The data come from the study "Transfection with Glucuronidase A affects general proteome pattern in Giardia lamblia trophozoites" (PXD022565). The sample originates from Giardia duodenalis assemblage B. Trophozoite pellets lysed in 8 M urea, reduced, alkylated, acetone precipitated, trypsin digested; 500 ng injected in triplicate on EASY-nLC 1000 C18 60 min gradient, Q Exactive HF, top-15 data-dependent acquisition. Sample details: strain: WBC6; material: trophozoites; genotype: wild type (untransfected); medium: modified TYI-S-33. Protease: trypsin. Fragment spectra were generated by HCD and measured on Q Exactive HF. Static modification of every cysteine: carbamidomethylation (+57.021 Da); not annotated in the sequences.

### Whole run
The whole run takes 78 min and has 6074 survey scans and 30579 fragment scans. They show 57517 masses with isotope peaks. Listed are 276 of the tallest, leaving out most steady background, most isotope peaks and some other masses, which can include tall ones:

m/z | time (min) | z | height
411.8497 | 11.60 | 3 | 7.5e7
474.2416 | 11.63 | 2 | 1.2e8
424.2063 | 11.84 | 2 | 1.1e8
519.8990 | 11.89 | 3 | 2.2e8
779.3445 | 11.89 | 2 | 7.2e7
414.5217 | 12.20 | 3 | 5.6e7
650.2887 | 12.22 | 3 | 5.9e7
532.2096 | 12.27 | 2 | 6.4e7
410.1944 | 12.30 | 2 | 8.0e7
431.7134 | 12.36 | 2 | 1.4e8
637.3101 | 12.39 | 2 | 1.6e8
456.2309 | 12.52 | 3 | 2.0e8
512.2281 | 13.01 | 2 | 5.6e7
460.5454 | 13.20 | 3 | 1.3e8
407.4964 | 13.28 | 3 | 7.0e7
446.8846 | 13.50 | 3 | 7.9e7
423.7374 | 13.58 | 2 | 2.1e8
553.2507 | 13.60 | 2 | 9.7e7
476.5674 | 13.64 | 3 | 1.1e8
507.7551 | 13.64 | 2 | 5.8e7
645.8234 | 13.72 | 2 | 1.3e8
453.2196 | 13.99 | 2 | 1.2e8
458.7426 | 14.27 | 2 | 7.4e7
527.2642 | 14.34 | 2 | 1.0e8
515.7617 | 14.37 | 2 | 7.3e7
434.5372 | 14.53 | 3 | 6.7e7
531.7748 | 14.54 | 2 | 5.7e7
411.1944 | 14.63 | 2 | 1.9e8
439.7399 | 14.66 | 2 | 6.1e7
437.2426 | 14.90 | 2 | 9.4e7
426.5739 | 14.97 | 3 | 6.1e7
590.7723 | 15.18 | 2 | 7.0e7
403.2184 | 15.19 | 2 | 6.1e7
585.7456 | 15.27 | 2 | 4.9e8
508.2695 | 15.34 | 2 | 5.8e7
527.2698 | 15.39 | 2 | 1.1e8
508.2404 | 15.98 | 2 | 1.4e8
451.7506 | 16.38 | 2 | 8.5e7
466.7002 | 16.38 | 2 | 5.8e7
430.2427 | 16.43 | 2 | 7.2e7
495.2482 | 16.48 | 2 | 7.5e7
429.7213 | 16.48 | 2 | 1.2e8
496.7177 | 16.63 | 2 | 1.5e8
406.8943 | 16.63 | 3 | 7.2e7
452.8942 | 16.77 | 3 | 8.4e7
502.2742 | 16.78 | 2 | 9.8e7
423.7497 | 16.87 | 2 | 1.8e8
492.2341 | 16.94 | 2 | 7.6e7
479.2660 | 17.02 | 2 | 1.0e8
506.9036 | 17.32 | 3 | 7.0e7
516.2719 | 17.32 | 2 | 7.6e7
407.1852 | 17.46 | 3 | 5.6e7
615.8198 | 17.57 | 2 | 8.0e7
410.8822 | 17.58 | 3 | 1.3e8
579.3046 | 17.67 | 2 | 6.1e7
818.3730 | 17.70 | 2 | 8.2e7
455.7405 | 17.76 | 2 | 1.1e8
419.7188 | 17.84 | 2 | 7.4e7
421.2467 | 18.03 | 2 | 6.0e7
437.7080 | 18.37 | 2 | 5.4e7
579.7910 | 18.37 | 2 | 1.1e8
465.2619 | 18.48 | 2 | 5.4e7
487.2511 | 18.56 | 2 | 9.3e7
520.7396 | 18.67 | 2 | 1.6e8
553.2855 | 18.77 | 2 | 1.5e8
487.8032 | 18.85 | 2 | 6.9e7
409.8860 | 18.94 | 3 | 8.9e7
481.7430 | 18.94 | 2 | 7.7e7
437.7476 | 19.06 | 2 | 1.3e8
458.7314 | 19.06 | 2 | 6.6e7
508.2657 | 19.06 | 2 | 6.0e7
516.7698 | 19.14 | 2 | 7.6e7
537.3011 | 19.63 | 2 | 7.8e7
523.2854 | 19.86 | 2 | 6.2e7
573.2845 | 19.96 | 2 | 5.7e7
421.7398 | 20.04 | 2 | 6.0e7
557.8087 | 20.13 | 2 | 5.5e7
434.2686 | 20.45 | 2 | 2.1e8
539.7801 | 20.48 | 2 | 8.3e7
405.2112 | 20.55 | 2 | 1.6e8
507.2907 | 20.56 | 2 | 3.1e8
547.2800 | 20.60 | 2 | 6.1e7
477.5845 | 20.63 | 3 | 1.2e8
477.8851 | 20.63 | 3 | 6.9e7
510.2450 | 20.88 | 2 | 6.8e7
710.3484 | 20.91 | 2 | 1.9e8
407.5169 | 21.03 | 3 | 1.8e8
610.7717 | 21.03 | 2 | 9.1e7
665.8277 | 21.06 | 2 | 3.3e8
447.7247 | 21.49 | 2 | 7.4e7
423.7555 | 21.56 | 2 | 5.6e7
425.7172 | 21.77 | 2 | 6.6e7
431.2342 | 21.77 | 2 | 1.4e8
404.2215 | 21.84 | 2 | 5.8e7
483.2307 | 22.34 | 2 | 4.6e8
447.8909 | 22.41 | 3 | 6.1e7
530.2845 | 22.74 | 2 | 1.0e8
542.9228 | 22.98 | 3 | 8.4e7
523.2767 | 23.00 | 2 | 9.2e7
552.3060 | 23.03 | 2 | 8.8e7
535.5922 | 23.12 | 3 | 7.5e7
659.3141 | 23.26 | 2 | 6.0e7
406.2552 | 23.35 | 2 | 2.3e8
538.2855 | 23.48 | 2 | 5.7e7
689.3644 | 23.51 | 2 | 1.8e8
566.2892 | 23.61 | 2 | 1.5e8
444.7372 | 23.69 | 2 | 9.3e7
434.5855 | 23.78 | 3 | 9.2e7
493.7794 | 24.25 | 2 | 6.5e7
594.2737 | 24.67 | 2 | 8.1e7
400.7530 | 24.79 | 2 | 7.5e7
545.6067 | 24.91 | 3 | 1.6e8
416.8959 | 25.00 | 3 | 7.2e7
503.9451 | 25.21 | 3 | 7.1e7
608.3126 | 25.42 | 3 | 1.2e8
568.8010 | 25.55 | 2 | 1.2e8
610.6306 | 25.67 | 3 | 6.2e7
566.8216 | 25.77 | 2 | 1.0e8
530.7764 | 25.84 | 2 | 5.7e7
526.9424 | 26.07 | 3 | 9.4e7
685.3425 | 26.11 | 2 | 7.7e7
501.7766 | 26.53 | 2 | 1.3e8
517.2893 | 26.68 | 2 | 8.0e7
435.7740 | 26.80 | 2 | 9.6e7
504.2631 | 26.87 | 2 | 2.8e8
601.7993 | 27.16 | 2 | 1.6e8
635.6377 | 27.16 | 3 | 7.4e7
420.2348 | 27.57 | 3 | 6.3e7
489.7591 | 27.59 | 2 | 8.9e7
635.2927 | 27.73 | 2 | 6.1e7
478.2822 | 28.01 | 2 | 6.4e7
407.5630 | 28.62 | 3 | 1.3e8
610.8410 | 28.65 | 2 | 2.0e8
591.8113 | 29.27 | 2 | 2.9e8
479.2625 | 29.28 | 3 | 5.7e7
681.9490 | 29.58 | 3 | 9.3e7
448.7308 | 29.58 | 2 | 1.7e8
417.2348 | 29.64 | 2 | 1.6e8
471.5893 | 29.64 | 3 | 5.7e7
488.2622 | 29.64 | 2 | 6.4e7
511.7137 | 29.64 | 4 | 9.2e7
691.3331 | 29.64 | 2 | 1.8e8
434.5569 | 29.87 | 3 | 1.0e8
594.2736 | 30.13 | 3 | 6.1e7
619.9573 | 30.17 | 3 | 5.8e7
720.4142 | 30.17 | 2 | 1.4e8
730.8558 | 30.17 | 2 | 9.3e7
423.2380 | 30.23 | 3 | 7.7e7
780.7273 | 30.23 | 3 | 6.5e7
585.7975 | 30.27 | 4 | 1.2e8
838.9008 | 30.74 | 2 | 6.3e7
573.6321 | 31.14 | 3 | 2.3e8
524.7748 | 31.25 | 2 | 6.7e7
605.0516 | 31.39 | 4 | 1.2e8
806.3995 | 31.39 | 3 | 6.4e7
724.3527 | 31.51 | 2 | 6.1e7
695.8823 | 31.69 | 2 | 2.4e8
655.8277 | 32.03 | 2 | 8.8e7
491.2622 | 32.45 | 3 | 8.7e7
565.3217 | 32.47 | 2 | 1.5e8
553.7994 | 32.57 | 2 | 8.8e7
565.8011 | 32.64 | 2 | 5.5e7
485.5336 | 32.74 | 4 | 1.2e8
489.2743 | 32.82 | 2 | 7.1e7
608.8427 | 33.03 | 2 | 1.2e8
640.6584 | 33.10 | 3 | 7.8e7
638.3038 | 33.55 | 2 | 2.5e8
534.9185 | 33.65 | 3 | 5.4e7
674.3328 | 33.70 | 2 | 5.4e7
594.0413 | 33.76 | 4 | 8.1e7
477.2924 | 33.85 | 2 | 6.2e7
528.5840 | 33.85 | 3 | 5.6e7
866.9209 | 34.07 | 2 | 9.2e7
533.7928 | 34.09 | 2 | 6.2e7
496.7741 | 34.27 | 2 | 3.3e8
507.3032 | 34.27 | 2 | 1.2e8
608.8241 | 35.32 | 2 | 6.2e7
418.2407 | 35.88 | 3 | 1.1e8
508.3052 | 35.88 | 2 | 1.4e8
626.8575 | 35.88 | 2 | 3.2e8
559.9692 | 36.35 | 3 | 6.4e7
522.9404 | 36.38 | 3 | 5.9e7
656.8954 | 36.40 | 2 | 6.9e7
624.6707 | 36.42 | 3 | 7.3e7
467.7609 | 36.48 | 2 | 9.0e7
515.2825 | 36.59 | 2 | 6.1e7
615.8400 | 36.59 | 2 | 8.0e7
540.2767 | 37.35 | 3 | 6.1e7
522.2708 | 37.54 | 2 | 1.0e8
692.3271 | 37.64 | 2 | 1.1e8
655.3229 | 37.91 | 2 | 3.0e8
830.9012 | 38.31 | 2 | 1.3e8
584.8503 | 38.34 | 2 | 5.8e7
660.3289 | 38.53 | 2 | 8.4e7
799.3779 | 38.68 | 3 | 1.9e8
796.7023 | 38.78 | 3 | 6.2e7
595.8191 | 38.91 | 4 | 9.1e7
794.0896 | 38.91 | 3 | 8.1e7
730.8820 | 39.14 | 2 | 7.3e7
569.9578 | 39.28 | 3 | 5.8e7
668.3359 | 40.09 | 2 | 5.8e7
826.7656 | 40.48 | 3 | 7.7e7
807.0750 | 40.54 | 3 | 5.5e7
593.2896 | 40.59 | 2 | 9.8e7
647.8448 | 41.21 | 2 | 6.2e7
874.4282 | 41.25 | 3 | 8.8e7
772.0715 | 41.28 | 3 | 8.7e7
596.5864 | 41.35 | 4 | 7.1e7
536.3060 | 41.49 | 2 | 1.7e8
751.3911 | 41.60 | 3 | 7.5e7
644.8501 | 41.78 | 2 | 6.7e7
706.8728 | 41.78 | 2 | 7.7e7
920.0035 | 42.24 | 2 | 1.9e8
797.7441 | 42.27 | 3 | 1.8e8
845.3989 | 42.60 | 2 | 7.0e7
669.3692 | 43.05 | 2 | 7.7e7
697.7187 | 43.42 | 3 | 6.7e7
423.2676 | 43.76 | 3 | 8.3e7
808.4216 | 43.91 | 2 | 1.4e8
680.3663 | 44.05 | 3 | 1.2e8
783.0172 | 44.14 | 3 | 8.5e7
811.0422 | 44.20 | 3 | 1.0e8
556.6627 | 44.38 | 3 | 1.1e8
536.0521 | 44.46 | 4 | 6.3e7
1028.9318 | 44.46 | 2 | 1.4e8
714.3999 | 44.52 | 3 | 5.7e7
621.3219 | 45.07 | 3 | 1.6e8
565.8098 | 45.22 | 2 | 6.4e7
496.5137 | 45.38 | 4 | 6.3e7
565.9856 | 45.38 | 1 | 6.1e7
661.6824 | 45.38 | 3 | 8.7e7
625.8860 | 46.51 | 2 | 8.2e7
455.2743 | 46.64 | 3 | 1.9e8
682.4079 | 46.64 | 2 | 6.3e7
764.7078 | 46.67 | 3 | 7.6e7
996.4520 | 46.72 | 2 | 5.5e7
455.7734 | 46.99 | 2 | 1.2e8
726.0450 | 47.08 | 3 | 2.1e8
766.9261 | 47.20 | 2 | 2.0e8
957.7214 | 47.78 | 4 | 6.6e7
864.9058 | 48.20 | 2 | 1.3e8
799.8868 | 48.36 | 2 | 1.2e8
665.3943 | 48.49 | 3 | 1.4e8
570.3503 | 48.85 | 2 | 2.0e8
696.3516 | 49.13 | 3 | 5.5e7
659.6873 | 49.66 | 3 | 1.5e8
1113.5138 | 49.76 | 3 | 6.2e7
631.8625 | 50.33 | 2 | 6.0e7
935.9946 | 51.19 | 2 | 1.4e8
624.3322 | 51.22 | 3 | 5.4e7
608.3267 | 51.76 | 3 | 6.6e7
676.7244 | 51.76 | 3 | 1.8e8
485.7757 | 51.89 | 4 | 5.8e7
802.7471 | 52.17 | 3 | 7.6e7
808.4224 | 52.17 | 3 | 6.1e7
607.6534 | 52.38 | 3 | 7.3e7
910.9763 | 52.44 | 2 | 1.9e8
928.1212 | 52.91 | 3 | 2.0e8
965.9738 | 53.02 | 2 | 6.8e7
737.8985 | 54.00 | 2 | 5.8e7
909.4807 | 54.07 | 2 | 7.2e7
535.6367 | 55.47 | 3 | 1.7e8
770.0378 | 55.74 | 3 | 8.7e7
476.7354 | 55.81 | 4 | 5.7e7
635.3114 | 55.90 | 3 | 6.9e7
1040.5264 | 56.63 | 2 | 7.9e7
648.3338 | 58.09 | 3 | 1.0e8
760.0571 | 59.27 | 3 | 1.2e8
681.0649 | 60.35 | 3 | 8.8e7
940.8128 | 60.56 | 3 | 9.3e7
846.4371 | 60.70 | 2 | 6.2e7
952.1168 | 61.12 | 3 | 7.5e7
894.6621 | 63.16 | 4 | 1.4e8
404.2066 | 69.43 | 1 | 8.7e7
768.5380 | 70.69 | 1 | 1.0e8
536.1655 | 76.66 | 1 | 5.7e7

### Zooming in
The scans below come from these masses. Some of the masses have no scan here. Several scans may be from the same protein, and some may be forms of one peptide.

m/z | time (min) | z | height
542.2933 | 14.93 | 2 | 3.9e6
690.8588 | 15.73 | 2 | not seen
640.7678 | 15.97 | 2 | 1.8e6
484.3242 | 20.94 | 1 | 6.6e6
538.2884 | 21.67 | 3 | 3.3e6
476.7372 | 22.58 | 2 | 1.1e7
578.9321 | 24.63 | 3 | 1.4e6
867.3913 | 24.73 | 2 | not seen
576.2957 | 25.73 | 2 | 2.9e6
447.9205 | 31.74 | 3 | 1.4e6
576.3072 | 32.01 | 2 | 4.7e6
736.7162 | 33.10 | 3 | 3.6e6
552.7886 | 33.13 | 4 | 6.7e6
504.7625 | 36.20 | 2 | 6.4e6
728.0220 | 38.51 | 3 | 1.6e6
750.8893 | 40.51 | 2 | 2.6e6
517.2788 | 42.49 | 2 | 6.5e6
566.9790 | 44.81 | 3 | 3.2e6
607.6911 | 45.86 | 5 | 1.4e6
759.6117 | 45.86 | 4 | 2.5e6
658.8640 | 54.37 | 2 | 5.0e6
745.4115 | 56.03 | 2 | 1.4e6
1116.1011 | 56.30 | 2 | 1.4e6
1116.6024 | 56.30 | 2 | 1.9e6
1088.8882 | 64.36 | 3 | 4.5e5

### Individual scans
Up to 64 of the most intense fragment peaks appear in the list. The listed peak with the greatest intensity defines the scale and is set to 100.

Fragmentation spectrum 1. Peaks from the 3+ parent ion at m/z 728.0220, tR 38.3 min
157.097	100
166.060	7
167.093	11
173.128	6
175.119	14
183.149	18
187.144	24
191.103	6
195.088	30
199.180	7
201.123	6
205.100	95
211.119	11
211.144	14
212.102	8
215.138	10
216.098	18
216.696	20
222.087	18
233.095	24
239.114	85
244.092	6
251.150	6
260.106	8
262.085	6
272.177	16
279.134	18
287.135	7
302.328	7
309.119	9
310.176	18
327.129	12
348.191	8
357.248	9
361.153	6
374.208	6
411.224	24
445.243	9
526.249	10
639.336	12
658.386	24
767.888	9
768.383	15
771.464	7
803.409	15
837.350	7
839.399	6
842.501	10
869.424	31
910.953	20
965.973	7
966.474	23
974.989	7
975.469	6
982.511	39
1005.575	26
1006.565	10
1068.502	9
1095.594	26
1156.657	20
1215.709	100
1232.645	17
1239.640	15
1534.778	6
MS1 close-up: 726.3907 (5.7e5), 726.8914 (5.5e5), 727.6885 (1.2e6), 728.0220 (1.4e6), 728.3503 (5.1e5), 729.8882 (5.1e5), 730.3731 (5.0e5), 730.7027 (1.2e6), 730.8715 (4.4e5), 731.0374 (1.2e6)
What it could be:
1) TMQSQASSQHLLTELDTYK picked at isotope +1	90%
Fragment matches: [(205.100, "a2"), (233.095, "b2"), (287.135, "int(SQA)"), (310.176, "y2"), (361.153, "b3"), (411.224, "y3"), (526.249, "y4"), (639.336, "y5"), (767.888, "y13++"), (768.383, "y6"), (803.409, "y14++"), (869.424, "y7"), (910.953, "y16++"), (965.973, "y17-H2O++"), (966.474, "y17-NH3++"), (974.989, "y17++"), (982.511, "y8"), (1095.594, "y9"), (1232.645, "y10"), (1534.778, "y13")]

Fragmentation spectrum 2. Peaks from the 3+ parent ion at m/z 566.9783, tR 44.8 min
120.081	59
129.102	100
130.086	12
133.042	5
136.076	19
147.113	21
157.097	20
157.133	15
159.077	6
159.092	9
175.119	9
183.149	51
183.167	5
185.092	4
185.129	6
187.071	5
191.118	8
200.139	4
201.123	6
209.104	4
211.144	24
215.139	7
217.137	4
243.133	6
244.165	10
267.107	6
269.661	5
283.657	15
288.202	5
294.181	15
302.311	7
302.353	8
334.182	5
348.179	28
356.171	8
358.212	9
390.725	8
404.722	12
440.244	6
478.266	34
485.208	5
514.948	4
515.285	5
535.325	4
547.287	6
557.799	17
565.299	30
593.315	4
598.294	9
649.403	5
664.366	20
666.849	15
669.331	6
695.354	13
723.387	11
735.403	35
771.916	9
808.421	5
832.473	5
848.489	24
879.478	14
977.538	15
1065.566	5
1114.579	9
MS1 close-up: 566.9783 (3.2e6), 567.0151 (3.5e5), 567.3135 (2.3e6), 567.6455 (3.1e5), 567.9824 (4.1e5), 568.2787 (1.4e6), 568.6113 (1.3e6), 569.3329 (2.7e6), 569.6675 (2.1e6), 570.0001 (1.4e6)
What it could be:
1) GVPLFAHELAVSPSFK	99%
Fragment matches: [(120.081, "immonium F"), (129.102, "a2"), (130.086, "y1-NH3"), (147.113, "y1"), (157.097, "b2"), (157.133, "int(LA-CO)"), (183.149, "int(PL-CO)"), (185.092, "int(SP)"), (185.129, "int(LA)"), (209.104, "int(AH)"), (211.144, "int(PL)"), (215.139, "int(EL-CO)"), (243.133, "int(EL)"), (267.107, "int(HE)"), (294.181, "y2"), (356.171, "int(FAH)"), (358.212, "int(PLF)"), (478.266, "y4"), (514.948, "y14+++"), (515.285, "y14+++ 13C"), (547.287, "y5-H2O"), (557.799, "y10++"), (565.299, "y5"), (593.315, "y11++"), (664.366, "y6"), (666.849, "y12++"), (695.354, "int(PLFAHE)"), (723.387, "y13++"), (735.403, "y7"), (771.916, "y14++"), (848.489, "y8"), (977.538, "y9"), (1114.579, "y10")]

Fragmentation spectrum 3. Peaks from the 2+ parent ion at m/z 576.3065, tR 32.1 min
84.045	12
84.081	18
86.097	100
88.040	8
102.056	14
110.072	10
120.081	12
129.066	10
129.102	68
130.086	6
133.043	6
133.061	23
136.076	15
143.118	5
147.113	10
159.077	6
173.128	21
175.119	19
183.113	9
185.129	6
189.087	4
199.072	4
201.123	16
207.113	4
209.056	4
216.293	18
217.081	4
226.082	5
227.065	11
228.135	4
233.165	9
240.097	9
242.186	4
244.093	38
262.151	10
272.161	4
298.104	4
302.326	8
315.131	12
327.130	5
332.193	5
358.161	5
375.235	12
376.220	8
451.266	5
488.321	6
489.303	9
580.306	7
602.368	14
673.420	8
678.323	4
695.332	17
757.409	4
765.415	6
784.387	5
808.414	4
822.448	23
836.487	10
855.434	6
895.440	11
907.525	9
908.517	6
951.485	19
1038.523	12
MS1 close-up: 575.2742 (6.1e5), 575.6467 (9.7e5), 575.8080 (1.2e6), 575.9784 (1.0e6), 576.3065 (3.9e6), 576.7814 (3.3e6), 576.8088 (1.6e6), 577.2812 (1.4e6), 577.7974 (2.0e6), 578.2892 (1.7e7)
What it could be:
1) LSEGYNILSR	99%
From: Proteasome subunit beta (QR46_3968, A0A132NPR6)
Fragment matches: [(84.045, "immonium E-H2O"), (86.097, "immonium L/I"), (102.056, "immonium E"), (136.076, "immonium Y"), (173.128, "a2"), (175.119, "y1"), (183.113, "b2-H2O"), (201.123, "b2"), (262.151, "y2"), (375.235, "y3"), (488.321, "y4"), (602.368, "y5"), (765.415, "y6"), (822.448, "y7"), (951.485, "y8"), (1038.523, "y9")]
Probable co-eluting peptide: EQSIDEYLR [z=2] - y3 451.266, y4 580.306, y5 695.332, y6 808.414

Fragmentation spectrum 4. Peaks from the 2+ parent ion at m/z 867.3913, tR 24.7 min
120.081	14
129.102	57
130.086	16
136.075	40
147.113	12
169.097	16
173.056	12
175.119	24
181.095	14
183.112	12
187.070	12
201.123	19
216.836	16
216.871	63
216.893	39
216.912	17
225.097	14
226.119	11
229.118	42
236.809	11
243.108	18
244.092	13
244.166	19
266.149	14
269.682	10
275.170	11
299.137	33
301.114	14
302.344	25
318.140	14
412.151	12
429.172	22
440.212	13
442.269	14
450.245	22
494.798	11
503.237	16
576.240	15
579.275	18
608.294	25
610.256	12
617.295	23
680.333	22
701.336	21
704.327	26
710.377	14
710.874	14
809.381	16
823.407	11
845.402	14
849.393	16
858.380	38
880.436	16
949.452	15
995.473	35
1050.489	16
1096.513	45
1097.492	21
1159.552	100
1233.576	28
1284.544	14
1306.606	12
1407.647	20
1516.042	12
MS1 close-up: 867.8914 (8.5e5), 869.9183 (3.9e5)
What it could be:
1) YYSSHTDTVTEGAFR	99%
Fragment matches: [(120.081, "immonium F"), (136.075, "immonium Y"), (175.119, "y1"), (299.137, "a2"), (450.245, "y4"), (608.294, "y11-H2O++"), (617.295, "y11++"), (680.333, "y6"), (704.327, "y13++"), (858.380, "precursor-H2O++"), (880.436, "y8"), (995.473, "y9"), (1096.513, "y10"), (1233.576, "y11"), (1284.544, "b11"), (1407.647, "y13")]

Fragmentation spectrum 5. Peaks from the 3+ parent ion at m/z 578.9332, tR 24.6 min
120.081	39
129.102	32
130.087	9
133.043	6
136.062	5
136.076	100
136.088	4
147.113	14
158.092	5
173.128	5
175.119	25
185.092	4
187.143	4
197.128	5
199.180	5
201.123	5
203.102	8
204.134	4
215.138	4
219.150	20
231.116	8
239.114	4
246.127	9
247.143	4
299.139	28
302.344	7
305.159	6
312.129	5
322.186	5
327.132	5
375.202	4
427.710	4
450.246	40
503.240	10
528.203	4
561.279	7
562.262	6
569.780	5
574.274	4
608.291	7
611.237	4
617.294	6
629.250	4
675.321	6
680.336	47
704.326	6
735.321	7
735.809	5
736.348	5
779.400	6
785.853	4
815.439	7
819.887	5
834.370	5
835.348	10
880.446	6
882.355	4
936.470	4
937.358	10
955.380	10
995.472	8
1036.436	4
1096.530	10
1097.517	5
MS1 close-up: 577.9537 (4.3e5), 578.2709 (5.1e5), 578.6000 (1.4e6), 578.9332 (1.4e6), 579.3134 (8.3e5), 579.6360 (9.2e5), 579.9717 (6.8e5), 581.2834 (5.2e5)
What it could be:
1) YYSSHTDTVTEGAFR picked at isotope +1	99%
Fragment matches: [(120.081, "immonium F"), (136.076, "immonium Y"), (158.092, "y1-NH3"), (173.128, "int(TV-CO)"), (175.119, "y1"), (201.123, "int(TV)"), (239.114, "int(HT)"), (299.139, "a2"), (305.159, "y2-NH3"), (312.129, "int(SSH)"), (322.186, "y2"), (327.132, "b2"), (450.246, "y4"), (561.279, "y5-H2O"), (562.262, "y5-NH3"), (608.291, "y11-H2O++"), (617.294, "y11++"), (680.336, "y6"), (704.326, "y13++"), (779.400, "y7"), (785.853, "y14++"), (880.446, "y8"), (937.358, "b8-H2O"), (955.380, "b8"), (995.472, "y9"), (1036.436, "b9-H2O"), (1096.530, "y10")]

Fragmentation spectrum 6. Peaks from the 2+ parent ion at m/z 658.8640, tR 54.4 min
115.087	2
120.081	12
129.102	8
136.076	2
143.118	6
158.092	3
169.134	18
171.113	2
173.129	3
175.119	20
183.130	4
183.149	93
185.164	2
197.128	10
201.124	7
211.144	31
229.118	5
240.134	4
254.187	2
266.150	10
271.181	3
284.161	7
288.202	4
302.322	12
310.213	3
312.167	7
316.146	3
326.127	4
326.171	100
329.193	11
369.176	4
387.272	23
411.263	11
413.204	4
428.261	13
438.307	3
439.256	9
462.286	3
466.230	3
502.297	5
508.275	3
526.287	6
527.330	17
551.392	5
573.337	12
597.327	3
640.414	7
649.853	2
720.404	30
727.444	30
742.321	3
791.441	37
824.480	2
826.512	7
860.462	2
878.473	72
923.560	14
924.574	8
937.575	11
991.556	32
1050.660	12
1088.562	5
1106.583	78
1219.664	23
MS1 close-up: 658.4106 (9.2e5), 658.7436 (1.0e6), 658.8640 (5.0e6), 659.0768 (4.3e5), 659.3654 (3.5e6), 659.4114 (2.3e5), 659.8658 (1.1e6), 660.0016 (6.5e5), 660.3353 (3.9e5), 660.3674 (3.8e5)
What it could be:
1) PLDLSAFADVIR	99%
Fragment matches: [(120.081, "immonium F"), (158.092, "y1-NH3"), (173.129, "int(LS-CO)"), (175.119, "y1"), (183.149, "a2"), (201.124, "int(LS)"), (211.144, "b2"), (229.118, "int(LD)"), (288.202, "y2"), (326.171, "b3"), (387.272, "y3"), (411.263, "a4"), (439.256, "b4"), (502.297, "y4"), (508.275, "b5-H2O"), (526.287, "b5"), (573.337, "y5"), (597.327, "b6"), (649.853, "precursor-H2O++"), (720.404, "y6"), (791.441, "y7"), (860.462, "y8-H2O"), (878.473, "y8"), (991.556, "y9"), (1106.583, "y10"), (1219.664, "y11")]
Probable co-eluting peptide: GISLEKPVLLPVSLVVPGR [z=3] - b2 171.113, y3 329.193, y4 428.261, y5 527.330, y6 640.414, y7 727.444, y8 826.512, b9 937.575, b10 1050.660

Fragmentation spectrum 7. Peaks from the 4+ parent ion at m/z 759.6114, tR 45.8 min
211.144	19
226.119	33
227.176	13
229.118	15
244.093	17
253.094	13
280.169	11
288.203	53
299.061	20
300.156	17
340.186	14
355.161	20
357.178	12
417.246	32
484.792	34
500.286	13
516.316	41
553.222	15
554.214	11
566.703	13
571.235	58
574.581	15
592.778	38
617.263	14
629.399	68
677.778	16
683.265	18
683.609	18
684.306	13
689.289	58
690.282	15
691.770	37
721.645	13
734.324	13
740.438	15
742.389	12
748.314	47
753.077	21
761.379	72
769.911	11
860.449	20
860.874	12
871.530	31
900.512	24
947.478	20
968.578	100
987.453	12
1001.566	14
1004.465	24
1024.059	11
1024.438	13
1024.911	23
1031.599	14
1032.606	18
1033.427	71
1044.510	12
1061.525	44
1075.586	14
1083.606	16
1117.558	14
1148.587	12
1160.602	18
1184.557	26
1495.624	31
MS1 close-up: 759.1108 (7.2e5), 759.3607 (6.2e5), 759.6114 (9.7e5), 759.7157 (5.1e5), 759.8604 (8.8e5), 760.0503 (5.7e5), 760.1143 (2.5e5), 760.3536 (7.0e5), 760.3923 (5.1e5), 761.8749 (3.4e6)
What it could be:
1) CKDCGHCVDLHLPQETDPIELVELR picked at isotope +2	99%
Fragment matches: [(211.144, "int(LP)"), (226.119, "int(PQ)"), (229.118, "int(DL)"), (288.203, "y2"), (340.186, "int(PIE)"), (355.161, "int(PQE)"), (417.246, "y3"), (484.792, "y8++"), (516.316, "y4"), (566.703, "b9++"), (571.235, "int(PQETD)"), (617.263, "b15+++"), (629.399, "y5"), (683.265, "b11-NH3++"), (689.289, "b17+++"), (691.770, "b11++"), (721.645, "b18+++"), (740.438, "y6-H2O"), (748.314, "b12++"), (769.911, "y13++"), (860.874, "b14++"), (871.530, "y7"), (968.578, "y8"), (1024.438, "b17-H2O++"), (1024.911, "b17-NH3++"), (1033.427, "b17++"), (1083.606, "y9"), (1495.624, "b12")]

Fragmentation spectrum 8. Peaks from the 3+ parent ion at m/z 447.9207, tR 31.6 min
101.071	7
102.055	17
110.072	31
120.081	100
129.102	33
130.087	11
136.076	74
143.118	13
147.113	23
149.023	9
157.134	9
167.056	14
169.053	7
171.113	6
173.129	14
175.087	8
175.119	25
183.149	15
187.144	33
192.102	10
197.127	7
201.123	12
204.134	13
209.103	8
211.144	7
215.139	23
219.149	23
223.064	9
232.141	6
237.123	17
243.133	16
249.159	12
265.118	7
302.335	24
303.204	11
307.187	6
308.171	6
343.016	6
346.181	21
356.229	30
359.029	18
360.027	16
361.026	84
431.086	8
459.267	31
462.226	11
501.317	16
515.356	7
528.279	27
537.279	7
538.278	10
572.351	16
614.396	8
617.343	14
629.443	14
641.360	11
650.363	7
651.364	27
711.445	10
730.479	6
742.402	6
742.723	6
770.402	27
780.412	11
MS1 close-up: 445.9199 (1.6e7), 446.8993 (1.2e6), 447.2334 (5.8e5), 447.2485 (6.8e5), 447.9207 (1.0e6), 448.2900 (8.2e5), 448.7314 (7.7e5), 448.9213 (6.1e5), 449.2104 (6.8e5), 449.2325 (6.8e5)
What it could be:
1) LREEIEILNGR	90%
Fragment matches: [(102.055, "immonium E"), (175.119, "y1"), (232.141, "y2"), (346.181, "y3"), (459.267, "y4"), (528.279, "b4"), (572.351, "y5"), (641.360, "b5"), (770.402, "b6")]

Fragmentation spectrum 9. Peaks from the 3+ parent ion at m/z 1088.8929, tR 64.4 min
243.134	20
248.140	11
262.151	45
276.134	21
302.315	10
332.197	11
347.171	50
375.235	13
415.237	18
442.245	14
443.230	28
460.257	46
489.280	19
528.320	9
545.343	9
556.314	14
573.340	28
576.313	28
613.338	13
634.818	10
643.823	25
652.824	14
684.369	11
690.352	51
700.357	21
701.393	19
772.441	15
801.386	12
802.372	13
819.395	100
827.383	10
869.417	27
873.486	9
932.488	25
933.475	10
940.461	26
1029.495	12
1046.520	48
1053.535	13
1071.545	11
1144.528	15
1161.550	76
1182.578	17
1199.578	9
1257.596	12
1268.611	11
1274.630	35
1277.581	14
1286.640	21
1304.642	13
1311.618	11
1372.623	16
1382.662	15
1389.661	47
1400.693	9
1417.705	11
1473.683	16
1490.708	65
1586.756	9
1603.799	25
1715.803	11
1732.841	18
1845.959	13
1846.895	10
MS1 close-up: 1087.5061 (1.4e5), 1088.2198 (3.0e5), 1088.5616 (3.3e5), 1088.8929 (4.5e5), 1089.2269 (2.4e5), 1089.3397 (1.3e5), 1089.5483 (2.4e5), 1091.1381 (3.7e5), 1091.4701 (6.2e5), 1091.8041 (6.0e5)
What it could be: not identified

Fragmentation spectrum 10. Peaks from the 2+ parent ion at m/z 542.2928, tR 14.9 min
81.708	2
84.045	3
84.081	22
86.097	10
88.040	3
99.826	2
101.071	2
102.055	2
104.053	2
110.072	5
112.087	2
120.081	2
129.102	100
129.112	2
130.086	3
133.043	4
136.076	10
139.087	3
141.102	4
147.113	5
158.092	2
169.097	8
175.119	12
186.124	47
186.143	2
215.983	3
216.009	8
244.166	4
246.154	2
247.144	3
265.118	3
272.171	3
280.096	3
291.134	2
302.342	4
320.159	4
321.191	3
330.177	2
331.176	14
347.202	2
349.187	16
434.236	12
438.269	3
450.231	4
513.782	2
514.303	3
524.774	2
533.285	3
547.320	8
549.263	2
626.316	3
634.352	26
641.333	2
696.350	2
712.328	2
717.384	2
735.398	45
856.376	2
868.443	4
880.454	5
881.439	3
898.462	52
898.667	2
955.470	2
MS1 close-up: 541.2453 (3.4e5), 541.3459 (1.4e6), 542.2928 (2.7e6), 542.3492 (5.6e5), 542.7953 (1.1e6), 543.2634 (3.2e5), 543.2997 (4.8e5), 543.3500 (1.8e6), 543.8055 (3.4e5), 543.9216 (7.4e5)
What it could be:
1) GKYTSISTAR	99%
From: Uncharacterized protein (QR46_0382, A0A132P013)
Fragment matches: [(84.081, "immonium K-NH3"), (86.097, "immonium L/I"), (112.087, "immonium R-NH3"), (136.076, "immonium Y"), (158.092, "y1-NH3"), (169.097, "b2-NH3"), (175.119, "y1"), (186.124, "b2"), (246.154, "y2"), (265.118, "int(YT)"), (321.191, "a3"), (330.177, "y3-NH3"), (331.176, "b3-H2O"), (347.202, "y3"), (349.187, "b3"), (434.236, "y4"), (450.231, "b4"), (513.782, "y9++"), (533.285, "precursor-H2O++"), (547.320, "y5"), (634.352, "y6"), (717.384, "y7-H2O"), (735.398, "y7"), (880.454, "y8-H2O"), (881.439, "y8-NH3"), (898.462, "y8")]

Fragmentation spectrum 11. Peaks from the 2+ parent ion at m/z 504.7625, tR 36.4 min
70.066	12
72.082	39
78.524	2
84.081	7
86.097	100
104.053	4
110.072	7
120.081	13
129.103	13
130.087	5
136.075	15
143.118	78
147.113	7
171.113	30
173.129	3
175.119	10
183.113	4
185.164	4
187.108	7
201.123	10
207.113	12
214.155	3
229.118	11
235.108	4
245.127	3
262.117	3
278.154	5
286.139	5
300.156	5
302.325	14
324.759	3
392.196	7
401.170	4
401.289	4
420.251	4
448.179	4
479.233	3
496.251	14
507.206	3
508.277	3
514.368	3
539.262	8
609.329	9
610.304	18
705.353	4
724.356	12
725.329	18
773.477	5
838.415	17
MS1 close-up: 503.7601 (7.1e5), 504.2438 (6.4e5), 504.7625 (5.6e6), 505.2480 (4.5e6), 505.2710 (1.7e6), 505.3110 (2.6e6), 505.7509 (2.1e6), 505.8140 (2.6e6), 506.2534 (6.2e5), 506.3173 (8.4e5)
What it could be:
1) AVLDAFNMK	99%
From: Uncharacterized protein (QR46_0382, A0A132P013)
Fragment matches: [(72.082, "immonium V"), (84.081, "immonium K-NH3"), (86.097, "immonium L/I"), (104.053, "immonium M"), (120.081, "immonium F"), (129.103, "y1-H2O"), (130.087, "y1-NH3"), (143.118, "a2"), (147.113, "y1"), (171.113, "b2"), (201.123, "int(LD-CO)"), (229.118, "int(LD)"), (262.117, "int(FN)"), (278.154, "y2"), (300.156, "int(LDA)"), (392.196, "y3"), (496.251, "precursor-NH3++"), (539.262, "y4"), (610.304, "y5"), (725.329, "y6"), (838.415, "y7")]

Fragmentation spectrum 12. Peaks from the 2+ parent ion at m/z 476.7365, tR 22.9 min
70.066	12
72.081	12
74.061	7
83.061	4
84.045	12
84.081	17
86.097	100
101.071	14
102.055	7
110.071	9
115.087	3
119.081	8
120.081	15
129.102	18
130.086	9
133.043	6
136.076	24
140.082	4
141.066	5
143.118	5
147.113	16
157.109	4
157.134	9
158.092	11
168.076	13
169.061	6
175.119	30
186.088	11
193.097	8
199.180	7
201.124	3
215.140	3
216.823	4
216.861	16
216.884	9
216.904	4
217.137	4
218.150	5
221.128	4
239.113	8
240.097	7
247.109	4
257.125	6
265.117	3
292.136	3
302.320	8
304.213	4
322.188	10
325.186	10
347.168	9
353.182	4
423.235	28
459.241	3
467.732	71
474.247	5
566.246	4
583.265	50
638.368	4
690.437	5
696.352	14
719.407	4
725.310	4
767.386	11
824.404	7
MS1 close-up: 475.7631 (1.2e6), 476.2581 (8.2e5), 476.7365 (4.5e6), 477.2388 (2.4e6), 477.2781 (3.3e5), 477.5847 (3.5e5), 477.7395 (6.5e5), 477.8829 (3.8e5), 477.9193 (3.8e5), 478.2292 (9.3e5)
What it could be:
1) QGALCTFR	99%
From: Uncharacterized protein (QR46_0382, A0A132P013)
Fragment matches: [(74.061, "immonium T"), (84.045, "immonium Q-NH3"), (86.097, "immonium L/I"), (101.071, "a1"), (120.081, "immonium F"), (133.043, "immonium C(cam)"), (157.109, "y1-H2O"), (158.092, "a2"), (168.076, "b2-H2O"), (169.061, "b2-NH3"), (175.119, "y1"), (186.088, "b2"), (239.113, "b3-H2O"), (240.097, "b3-NH3"), (257.125, "b3"), (292.136, "y4++"), (322.188, "y2"), (353.182, "b4-NH3"), (423.235, "y3"), (467.732, "precursor-H2O++"), (583.265, "y4"), (696.352, "y5"), (767.386, "y6"), (824.404, "y7")]

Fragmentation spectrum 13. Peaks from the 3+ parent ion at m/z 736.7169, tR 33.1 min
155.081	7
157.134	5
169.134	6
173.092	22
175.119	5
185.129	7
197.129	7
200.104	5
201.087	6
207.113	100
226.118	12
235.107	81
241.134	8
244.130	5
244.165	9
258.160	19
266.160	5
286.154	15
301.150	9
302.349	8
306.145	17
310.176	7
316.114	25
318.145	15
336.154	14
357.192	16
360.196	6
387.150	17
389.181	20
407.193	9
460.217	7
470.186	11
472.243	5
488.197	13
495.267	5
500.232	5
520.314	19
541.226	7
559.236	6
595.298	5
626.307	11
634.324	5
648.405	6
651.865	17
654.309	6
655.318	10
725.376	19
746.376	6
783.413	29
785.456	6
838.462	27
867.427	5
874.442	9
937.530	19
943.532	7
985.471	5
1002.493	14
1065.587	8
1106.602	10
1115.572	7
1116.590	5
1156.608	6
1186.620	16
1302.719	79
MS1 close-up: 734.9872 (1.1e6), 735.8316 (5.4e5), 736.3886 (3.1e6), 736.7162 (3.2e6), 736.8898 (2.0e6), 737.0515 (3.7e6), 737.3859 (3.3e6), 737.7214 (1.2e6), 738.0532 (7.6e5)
What it could be:
1) AYATAEDAIPVYSAHKPLYK	99%
Fragment matches: [(155.081, "int(AT-H2O)"), (157.134, "int(AI-CO)"), (169.134, "int(PV-CO)"), (173.092, "int(AT)"), (185.129, "int(AI)"), (197.129, "int(PV)"), (201.087, "int(AE)"), (207.113, "a2"), (226.118, "int(ATA-H2O)"), (235.107, "b2"), (244.130, "int(ATA)"), (266.160, "int(HK)"), (306.145, "b3"), (310.176, "y2"), (316.114, "int(AED)"), (387.150, "int(AEDA)"), (389.181, "b4-H2O"), (407.193, "b4"), (460.217, "b5-H2O"), (520.314, "y4"), (648.405, "y5"), (651.865, "y11++"), (655.318, "int(PVYSAH)"), (785.456, "y6"), (943.532, "y8"), (985.471, "b10-H2O"), (1106.602, "y9"), (1302.719, "y11")]
Probable co-eluting peptide: SFTAQVIVMNHPK [z=2] - y2 244.165, b3 336.154, y4 495.267, y5 626.307, b6 634.324, y6 725.376, y7 838.462, y8 937.530, y9 1065.587

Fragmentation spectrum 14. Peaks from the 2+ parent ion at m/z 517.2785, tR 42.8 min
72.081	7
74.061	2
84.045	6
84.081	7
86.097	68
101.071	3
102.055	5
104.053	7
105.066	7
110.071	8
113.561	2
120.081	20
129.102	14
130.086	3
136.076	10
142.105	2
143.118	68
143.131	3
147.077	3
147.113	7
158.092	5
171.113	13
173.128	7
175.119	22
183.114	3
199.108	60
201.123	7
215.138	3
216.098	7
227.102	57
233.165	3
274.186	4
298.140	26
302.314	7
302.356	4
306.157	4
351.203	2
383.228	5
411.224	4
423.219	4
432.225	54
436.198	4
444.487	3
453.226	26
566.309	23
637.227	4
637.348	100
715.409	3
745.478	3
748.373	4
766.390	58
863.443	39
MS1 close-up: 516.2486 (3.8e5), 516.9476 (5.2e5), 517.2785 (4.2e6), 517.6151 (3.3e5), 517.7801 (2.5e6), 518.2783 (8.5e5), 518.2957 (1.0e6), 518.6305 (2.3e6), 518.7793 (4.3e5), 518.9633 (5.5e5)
What it could be:
1) GLPEAIFMR	99%
From: Uncharacterized protein (QR46_0382, A0A132P013)
Fragment matches: [(84.045, "immonium E-H2O"), (86.097, "immonium L/I"), (102.055, "immonium E"), (104.053, "immonium M"), (120.081, "immonium F"), (143.118, "a2"), (158.092, "y1-NH3"), (171.113, "b2"), (175.119, "y1"), (199.108, "int(PE-CO)"), (227.102, "int(PE)"), (298.140, "int(PEA)"), (306.157, "y2"), (411.224, "int(LPEA)"), (423.219, "y7-H2O++"), (432.225, "y7++"), (436.198, "y3-NH3"), (453.226, "y3"), (566.309, "y4"), (637.348, "y5"), (748.373, "y6-H2O"), (766.390, "y6"), (863.443, "y7")]

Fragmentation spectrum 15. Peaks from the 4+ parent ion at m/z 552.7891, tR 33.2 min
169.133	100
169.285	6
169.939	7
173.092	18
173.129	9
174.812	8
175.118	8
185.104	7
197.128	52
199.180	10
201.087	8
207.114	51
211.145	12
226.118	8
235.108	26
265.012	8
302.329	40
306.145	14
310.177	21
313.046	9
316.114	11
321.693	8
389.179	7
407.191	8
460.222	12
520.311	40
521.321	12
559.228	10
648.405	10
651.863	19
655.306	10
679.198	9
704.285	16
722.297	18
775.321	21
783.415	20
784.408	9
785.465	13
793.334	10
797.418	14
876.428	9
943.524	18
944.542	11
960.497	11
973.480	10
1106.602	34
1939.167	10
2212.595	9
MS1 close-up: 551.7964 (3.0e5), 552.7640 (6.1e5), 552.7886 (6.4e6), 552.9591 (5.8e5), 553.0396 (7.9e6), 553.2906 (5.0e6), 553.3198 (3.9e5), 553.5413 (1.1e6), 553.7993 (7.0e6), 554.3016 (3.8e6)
The same neutral mass as scan 13, at another charge and at about the same time. Recurring here: scan 13's b4, y2, y4, y5, y6, y8, y9 and y11++.
What it could be:
1) AYATAEDAIPVYSAHKPLYK	99%
Fragment matches: [(169.133, "int(PV-CO)"), (173.092, "int(AT)"), (197.128, "int(PV)"), (201.087, "int(AE)"), (207.114, "a2"), (211.145, "int(IP)"), (235.108, "b2"), (306.145, "b3"), (310.177, "y2"), (316.114, "int(AED)"), (389.179, "b4-H2O"), (407.191, "b4"), (460.222, "b5-H2O"), (520.311, "y4"), (648.405, "y5"), (651.863, "y11++"), (704.285, "b7-H2O"), (722.297, "b7"), (775.321, "b8-H2O"), (785.465, "y6"), (793.334, "b8"), (943.524, "y8"), (1106.602, "y9")]

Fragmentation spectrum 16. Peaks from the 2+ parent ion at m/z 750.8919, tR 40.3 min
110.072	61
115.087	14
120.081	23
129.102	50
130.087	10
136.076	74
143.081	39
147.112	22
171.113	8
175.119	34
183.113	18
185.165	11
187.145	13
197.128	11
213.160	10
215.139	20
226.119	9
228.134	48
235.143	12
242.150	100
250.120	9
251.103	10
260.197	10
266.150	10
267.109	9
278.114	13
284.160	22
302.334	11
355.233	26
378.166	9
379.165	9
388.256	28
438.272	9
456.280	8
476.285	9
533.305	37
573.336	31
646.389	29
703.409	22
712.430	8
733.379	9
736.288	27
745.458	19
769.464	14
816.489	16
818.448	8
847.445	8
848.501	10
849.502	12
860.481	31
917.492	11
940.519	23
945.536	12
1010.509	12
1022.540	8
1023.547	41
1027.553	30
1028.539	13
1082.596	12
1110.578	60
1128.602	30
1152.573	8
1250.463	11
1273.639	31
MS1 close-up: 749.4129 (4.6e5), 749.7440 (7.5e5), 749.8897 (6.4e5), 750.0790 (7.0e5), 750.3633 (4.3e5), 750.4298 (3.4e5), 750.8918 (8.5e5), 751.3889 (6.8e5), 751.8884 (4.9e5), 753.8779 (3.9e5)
What it could be:
1) GAVYSYDVIGSTLR	99%
From: Proteasome subunit beta (QR46_3968, A0A132NPR6)
Fragment matches: [(136.076, "immonium Y"), (175.119, "y1"), (228.134, "b3"), (378.166, "int(YDV)"), (476.285, "y4"), (533.305, "y5"), (646.389, "y6"), (745.458, "y7"), (860.481, "y8"), (1023.547, "y9"), (1110.578, "y10"), (1273.639, "y11")]

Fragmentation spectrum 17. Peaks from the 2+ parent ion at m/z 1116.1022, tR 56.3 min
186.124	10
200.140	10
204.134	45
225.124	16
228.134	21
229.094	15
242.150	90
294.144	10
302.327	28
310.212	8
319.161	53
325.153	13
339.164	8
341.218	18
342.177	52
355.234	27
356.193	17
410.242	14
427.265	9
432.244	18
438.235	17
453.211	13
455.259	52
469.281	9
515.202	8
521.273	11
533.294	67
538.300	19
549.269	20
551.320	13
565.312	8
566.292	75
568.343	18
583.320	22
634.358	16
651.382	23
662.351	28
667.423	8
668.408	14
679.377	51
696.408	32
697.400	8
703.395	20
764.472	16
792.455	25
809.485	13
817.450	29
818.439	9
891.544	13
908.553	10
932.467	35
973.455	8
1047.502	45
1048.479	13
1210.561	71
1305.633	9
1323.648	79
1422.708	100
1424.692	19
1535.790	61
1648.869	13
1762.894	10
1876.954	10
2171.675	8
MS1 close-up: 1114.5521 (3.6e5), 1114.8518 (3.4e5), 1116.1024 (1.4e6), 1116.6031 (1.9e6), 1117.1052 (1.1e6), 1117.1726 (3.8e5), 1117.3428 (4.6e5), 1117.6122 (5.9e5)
What it could be:
1) LQLNNLIVLYDDNGITIDGK	99%
Fragment matches: [(186.124, "y2-H2O"), (200.140, "int(LN-CO)"), (204.134, "y2"), (225.124, "b2-NH3"), (228.134, "int(LN)"), (229.094, "int(NN)"), (242.150, "b2"), (319.161, "y3"), (341.218, "int(NLI)"), (342.177, "int(LNN)"), (355.234, "b3"), (356.193, "int(QLN)"), (432.244, "y4"), (455.259, "int(LNNL)"), (469.281, "b4"), (533.294, "y5"), (565.312, "b5-H2O"), (566.292, "b5-NH3"), (583.320, "b5"), (668.408, "a6"), (679.377, "b6-NH3"), (696.408, "b6"), (703.395, "y7"), (792.455, "b7-NH3"), (809.485, "b7"), (817.450, "y8"), (891.544, "b8-NH3"), (908.553, "b8"), (932.467, "y9"), (1047.502, "y10"), (1210.561, "y11"), (1305.633, "y12-H2O"), (1323.648, "y12"), (1422.708, "y13"), (1535.790, "y14"), (1648.869, "y15"), (1762.894, "y16"), (1876.954, "y17")]

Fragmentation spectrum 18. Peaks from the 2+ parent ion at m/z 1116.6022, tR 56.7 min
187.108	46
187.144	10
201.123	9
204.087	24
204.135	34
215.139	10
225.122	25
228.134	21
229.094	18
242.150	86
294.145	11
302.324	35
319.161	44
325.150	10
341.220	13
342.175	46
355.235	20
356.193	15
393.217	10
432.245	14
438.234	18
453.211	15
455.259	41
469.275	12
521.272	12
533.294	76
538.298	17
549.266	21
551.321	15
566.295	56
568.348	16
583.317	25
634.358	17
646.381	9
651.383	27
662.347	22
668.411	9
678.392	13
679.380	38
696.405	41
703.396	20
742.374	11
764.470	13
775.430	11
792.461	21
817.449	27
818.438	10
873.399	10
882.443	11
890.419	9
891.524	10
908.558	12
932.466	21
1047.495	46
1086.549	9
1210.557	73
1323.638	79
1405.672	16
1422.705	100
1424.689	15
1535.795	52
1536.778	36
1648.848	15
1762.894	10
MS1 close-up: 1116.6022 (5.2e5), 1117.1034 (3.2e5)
What it could be:
1) LQLNNLIVLYDDNGITIDGK picked at isotope +1	99%
Fragment matches: [(187.108, "y2-NH3"), (187.144, "int(IT-CO)"), (204.135, "y2"), (215.139, "int(IT)"), (225.122, "b2-NH3"), (228.134, "int(LN)"), (229.094, "int(NN)"), (242.150, "b2"), (319.161, "y3"), (341.220, "int(NLI)"), (342.175, "int(LNN)"), (355.235, "b3"), (356.193, "int(QLN)"), (432.245, "y4"), (455.259, "int(LNNL)"), (469.275, "b4"), (533.294, "y5"), (566.295, "b5-NH3"), (583.317, "b5"), (646.381, "y6"), (668.411, "a6"), (678.392, "b6-H2O"), (679.380, "b6-NH3"), (696.405, "b6"), (703.396, "y7"), (792.461, "b7-NH3"), (817.449, "y8"), (891.524, "b8-NH3"), (908.558, "b8"), (932.466, "y9"), (1047.495, "y10"), (1210.557, "y11"), (1323.638, "y12"), (1405.672, "y13-NH3"), (1422.705, "y13"), (1535.795, "y14"), (1762.894, "y16")]

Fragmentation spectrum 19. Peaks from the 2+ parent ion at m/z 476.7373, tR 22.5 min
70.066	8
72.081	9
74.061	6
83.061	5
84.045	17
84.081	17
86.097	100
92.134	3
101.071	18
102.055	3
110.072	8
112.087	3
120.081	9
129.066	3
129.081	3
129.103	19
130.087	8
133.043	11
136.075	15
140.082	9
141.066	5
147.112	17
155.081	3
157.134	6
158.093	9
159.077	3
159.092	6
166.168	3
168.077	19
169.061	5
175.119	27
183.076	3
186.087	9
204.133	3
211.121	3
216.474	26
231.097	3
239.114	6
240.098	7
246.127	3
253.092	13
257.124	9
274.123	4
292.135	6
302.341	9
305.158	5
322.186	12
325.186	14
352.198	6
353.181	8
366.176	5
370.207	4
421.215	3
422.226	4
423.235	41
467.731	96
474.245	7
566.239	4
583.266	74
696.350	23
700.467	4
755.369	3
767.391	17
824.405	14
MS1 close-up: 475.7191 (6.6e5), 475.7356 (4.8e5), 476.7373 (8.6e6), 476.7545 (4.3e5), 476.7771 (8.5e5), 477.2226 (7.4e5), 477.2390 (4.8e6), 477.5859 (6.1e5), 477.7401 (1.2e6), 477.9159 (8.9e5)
Same precursor as scan 12 and at about the same time. Recurring here: scan 12's y1, y2, y3, y4, y4++, y5, y6 and y7.
What it could be:
1) QGALCTFR	99%
From: Uncharacterized protein (QR46_0382, A0A132P013)
Fragment matches: [(74.061, "immonium T"), (84.045, "immonium Q-NH3"), (86.097, "immonium L/I"), (101.071, "a1"), (112.087, "immonium R-NH3"), (120.081, "immonium F"), (129.066, "int(GA)"), (133.043, "immonium C(cam)"), (158.093, "a2"), (168.077, "b2-H2O"), (169.061, "b2-NH3"), (175.119, "y1"), (186.087, "b2"), (239.114, "b3-H2O"), (240.098, "b3-NH3"), (246.127, "int(LC-CO)"), (257.124, "b3"), (274.123, "int(LC)"), (292.135, "y4++"), (305.158, "y2-NH3"), (322.186, "y2"), (352.198, "b4-H2O"), (353.181, "b4-NH3"), (370.207, "b4"), (423.235, "y3"), (467.731, "precursor-H2O++"), (566.239, "y4-NH3"), (583.266, "y4"), (696.350, "y5"), (767.391, "y6"), (824.405, "y7")]

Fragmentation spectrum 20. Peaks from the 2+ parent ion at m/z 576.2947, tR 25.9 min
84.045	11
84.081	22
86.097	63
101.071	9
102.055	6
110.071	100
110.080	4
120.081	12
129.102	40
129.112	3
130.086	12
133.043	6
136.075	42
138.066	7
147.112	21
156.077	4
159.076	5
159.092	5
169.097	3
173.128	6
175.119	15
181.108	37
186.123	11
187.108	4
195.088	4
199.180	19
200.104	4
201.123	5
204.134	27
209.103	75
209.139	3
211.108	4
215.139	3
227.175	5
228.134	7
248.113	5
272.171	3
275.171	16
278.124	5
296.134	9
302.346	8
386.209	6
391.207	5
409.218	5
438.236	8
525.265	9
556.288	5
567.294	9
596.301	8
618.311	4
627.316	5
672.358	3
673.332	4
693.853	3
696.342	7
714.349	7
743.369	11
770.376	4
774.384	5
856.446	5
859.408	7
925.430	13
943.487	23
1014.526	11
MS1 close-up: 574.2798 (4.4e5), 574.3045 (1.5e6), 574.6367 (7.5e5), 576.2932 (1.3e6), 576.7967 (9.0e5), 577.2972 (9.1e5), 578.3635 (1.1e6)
What it could be:
1) HASIFASYAGK	99%
Fragment matches: [(84.081, "immonium K-NH3"), (86.097, "immonium L/I"), (110.071, "immonium H"), (120.081, "immonium F"), (129.102, "y1-H2O"), (130.086, "y1-NH3"), (136.075, "immonium Y"), (147.112, "y1"), (159.076, "int(AS)"), (173.128, "int(SI-CO)"), (181.108, "a2"), (186.123, "y2-H2O"), (187.108, "y2-NH3"), (201.123, "int(SI)"), (204.134, "y2"), (209.103, "b2"), (275.171, "y3"), (278.124, "b3-H2O"), (296.134, "b3"), (391.207, "b4-H2O"), (409.218, "b4"), (438.236, "y4"), (525.265, "y5"), (556.288, "b5"), (567.294, "precursor-H2O++"), (596.301, "y6"), (627.316, "b6"), (696.342, "b7-H2O"), (714.349, "b7"), (743.369, "y7"), (856.446, "y8"), (859.408, "b8-H2O"), (943.487, "y9"), (1014.526, "y10")]

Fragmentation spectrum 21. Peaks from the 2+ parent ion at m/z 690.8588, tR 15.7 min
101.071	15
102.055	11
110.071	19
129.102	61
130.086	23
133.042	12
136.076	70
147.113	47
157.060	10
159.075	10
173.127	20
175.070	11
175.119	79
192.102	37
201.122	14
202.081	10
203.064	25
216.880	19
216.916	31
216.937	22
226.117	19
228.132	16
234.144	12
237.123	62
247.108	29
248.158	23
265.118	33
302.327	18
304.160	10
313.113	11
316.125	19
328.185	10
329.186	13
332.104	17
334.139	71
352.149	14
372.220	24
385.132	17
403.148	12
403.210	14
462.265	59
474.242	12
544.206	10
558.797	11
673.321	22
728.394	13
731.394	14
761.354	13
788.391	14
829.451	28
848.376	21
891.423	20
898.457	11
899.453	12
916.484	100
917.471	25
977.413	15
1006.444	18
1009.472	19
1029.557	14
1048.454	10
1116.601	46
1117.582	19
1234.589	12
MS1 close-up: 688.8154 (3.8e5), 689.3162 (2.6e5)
What it could be:
1) YTSISTAREPQK	99%
From: Uncharacterized protein (QR46_0382, A0A132P013)
Fragment matches: [(101.071, "immonium Q"), (102.055, "immonium E"), (129.102, "y1-H2O"), (130.086, "y1-NH3"), (136.076, "immonium Y"), (147.113, "y1"), (173.127, "int(SI-CO)"), (201.122, "int(SI)"), (226.117, "int(PQ)"), (237.123, "a2"), (247.108, "b2-H2O"), (265.118, "b2"), (334.139, "b3-H2O"), (352.149, "b3"), (372.220, "y3"), (558.797, "y10++"), (728.394, "y6"), (829.451, "y7"), (898.457, "y8-H2O"), (899.453, "y8-NH3"), (916.484, "y8"), (1029.557, "y9"), (1116.601, "y10"), (1234.589, "b11")]

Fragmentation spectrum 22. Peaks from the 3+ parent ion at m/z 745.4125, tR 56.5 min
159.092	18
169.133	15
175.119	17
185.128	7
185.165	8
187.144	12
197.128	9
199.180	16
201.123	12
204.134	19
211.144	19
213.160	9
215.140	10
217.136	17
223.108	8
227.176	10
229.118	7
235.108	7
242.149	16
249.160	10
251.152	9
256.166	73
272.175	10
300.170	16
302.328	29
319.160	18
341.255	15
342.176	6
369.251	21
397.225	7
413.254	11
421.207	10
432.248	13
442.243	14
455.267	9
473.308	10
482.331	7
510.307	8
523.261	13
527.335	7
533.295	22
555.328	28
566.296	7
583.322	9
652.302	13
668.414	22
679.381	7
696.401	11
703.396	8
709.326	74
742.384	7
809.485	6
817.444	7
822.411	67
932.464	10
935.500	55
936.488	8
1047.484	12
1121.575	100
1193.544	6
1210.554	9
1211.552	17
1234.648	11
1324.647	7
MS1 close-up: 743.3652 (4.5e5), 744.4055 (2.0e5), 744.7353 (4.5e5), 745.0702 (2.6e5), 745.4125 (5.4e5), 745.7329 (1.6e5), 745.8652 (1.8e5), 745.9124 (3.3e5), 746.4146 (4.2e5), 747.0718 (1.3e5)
What it could be:
1) LQLNNLIVLYDDNGITIDGK picked at isotope +3	90%
Fragment matches: [(204.134, "y2"), (242.149, "b2"), (319.160, "y3"), (432.248, "y4"), (533.295, "y5"), (566.296, "b5-NH3"), (583.322, "b5"), (679.381, "b6-NH3"), (696.401, "b6"), (703.396, "y7"), (809.485, "b7"), (817.444, "y8"), (932.464, "y9"), (1047.484, "y10"), (1210.554, "y11"), (1211.552, "y11 13C")]

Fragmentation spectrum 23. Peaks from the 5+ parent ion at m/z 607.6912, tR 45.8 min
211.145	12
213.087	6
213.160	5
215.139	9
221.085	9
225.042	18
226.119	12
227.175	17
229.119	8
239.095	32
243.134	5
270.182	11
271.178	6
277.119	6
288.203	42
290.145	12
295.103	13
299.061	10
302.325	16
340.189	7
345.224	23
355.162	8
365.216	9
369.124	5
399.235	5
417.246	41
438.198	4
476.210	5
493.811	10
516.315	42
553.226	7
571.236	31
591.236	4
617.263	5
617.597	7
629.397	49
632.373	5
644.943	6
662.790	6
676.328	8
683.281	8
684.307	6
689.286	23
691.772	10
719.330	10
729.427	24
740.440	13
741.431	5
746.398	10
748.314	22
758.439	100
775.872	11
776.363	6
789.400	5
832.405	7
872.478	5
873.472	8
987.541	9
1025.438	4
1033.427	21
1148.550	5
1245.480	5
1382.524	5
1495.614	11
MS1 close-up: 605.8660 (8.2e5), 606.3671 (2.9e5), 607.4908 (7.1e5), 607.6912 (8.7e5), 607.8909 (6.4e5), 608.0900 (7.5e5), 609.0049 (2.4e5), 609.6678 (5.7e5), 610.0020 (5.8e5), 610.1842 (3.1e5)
What it could be:
1) CKDCGHCVDLHLPQETDPIELVELR picked at isotope +1	90%
Fragment matches: [(211.145, "int(LP)"), (213.087, "int(DP)"), (213.160, "int(LV)"), (215.139, "int(IE-CO)"), (226.119, "int(PQ)"), (229.119, "int(DL)"), (243.134, "int(IE)"), (271.178, "y2-NH3"), (288.203, "y2"), (340.189, "int(PIE)"), (355.162, "int(PQE)"), (399.235, "y3-H2O"), (417.246, "y3"), (516.315, "y4"), (571.236, "int(PQETD)"), (617.263, "b15+++"), (617.597, "b15+++ 13C"), (629.397, "y5"), (689.286, "b17+++"), (691.772, "b11++"), (748.314, "b12++"), (758.439, "y6"), (1033.427, "b17++"), (1245.480, "b10"), (1495.614, "b12")]

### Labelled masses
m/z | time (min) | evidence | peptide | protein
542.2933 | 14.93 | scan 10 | GKYTSISTAR | Uncharacterized protein (A0A132P013)
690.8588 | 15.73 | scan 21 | YTSISTAREPQK | Uncharacterized protein (A0A132P013)
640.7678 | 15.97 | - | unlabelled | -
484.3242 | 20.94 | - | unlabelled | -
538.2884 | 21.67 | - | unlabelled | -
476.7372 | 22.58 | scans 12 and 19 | QGALCTFR | Uncharacterized protein (A0A132P013)
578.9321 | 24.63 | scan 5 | YYSSHTDTVTEGAFR picked at isotope +1 | -
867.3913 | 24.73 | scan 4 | YYSSHTDTVTEGAFR | -
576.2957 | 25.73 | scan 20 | HASIFASYAGK | -
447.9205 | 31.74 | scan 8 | LREEIEILNGR | -
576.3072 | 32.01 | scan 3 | LSEGYNILSR | Proteasome subunit beta (A0A132NPR6)
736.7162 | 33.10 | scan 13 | AYATAEDAIPVYSAHKPLYK | -
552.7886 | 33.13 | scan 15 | AYATAEDAIPVYSAHKPLYK | -
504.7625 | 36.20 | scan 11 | AVLDAFNMK | Uncharacterized protein (A0A132P013)
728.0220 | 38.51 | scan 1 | TMQSQASSQHLLTELDTYK picked at isotope +1 | -
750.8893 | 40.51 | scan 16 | GAVYSYDVIGSTLR | Proteasome subunit beta (A0A132NPR6)
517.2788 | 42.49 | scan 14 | GLPEAIFMR | Uncharacterized protein (A0A132P013)
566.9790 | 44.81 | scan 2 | GVPLFAHELAVSPSFK | -
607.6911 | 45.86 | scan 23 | CKDCGHCVDLHLPQETDPIELVELR picked at isotope +1 | -
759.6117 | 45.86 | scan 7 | CKDCGHCVDLHLPQETDPIELVELR picked at isotope +2 | -
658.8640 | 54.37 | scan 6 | PLDLSAFADVIR | -
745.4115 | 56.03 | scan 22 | LQLNNLIVLYDDNGITIDGK picked at isotope +3 | -
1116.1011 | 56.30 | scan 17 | LQLNNLIVLYDDNGITIDGK | -
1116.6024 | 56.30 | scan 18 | LQLNNLIVLYDDNGITIDGK picked at isotope +1 | -
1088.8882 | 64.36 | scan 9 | unlabelled | -

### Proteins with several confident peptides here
- Scans 3 and 16: 2 peptides of Proteasome subunit beta (QR46_3968, A0A132NPR6). These scans cover residues 41-50 and 131-144 of its 220 residues.
- Scans 10, 11, 12, 14, 19 and 21: 5 peptides of Uncharacterized protein (QR46_0382, A0A132P013). These scans cover residues 47-55, 193-201 and 255-276 of its 528 residues.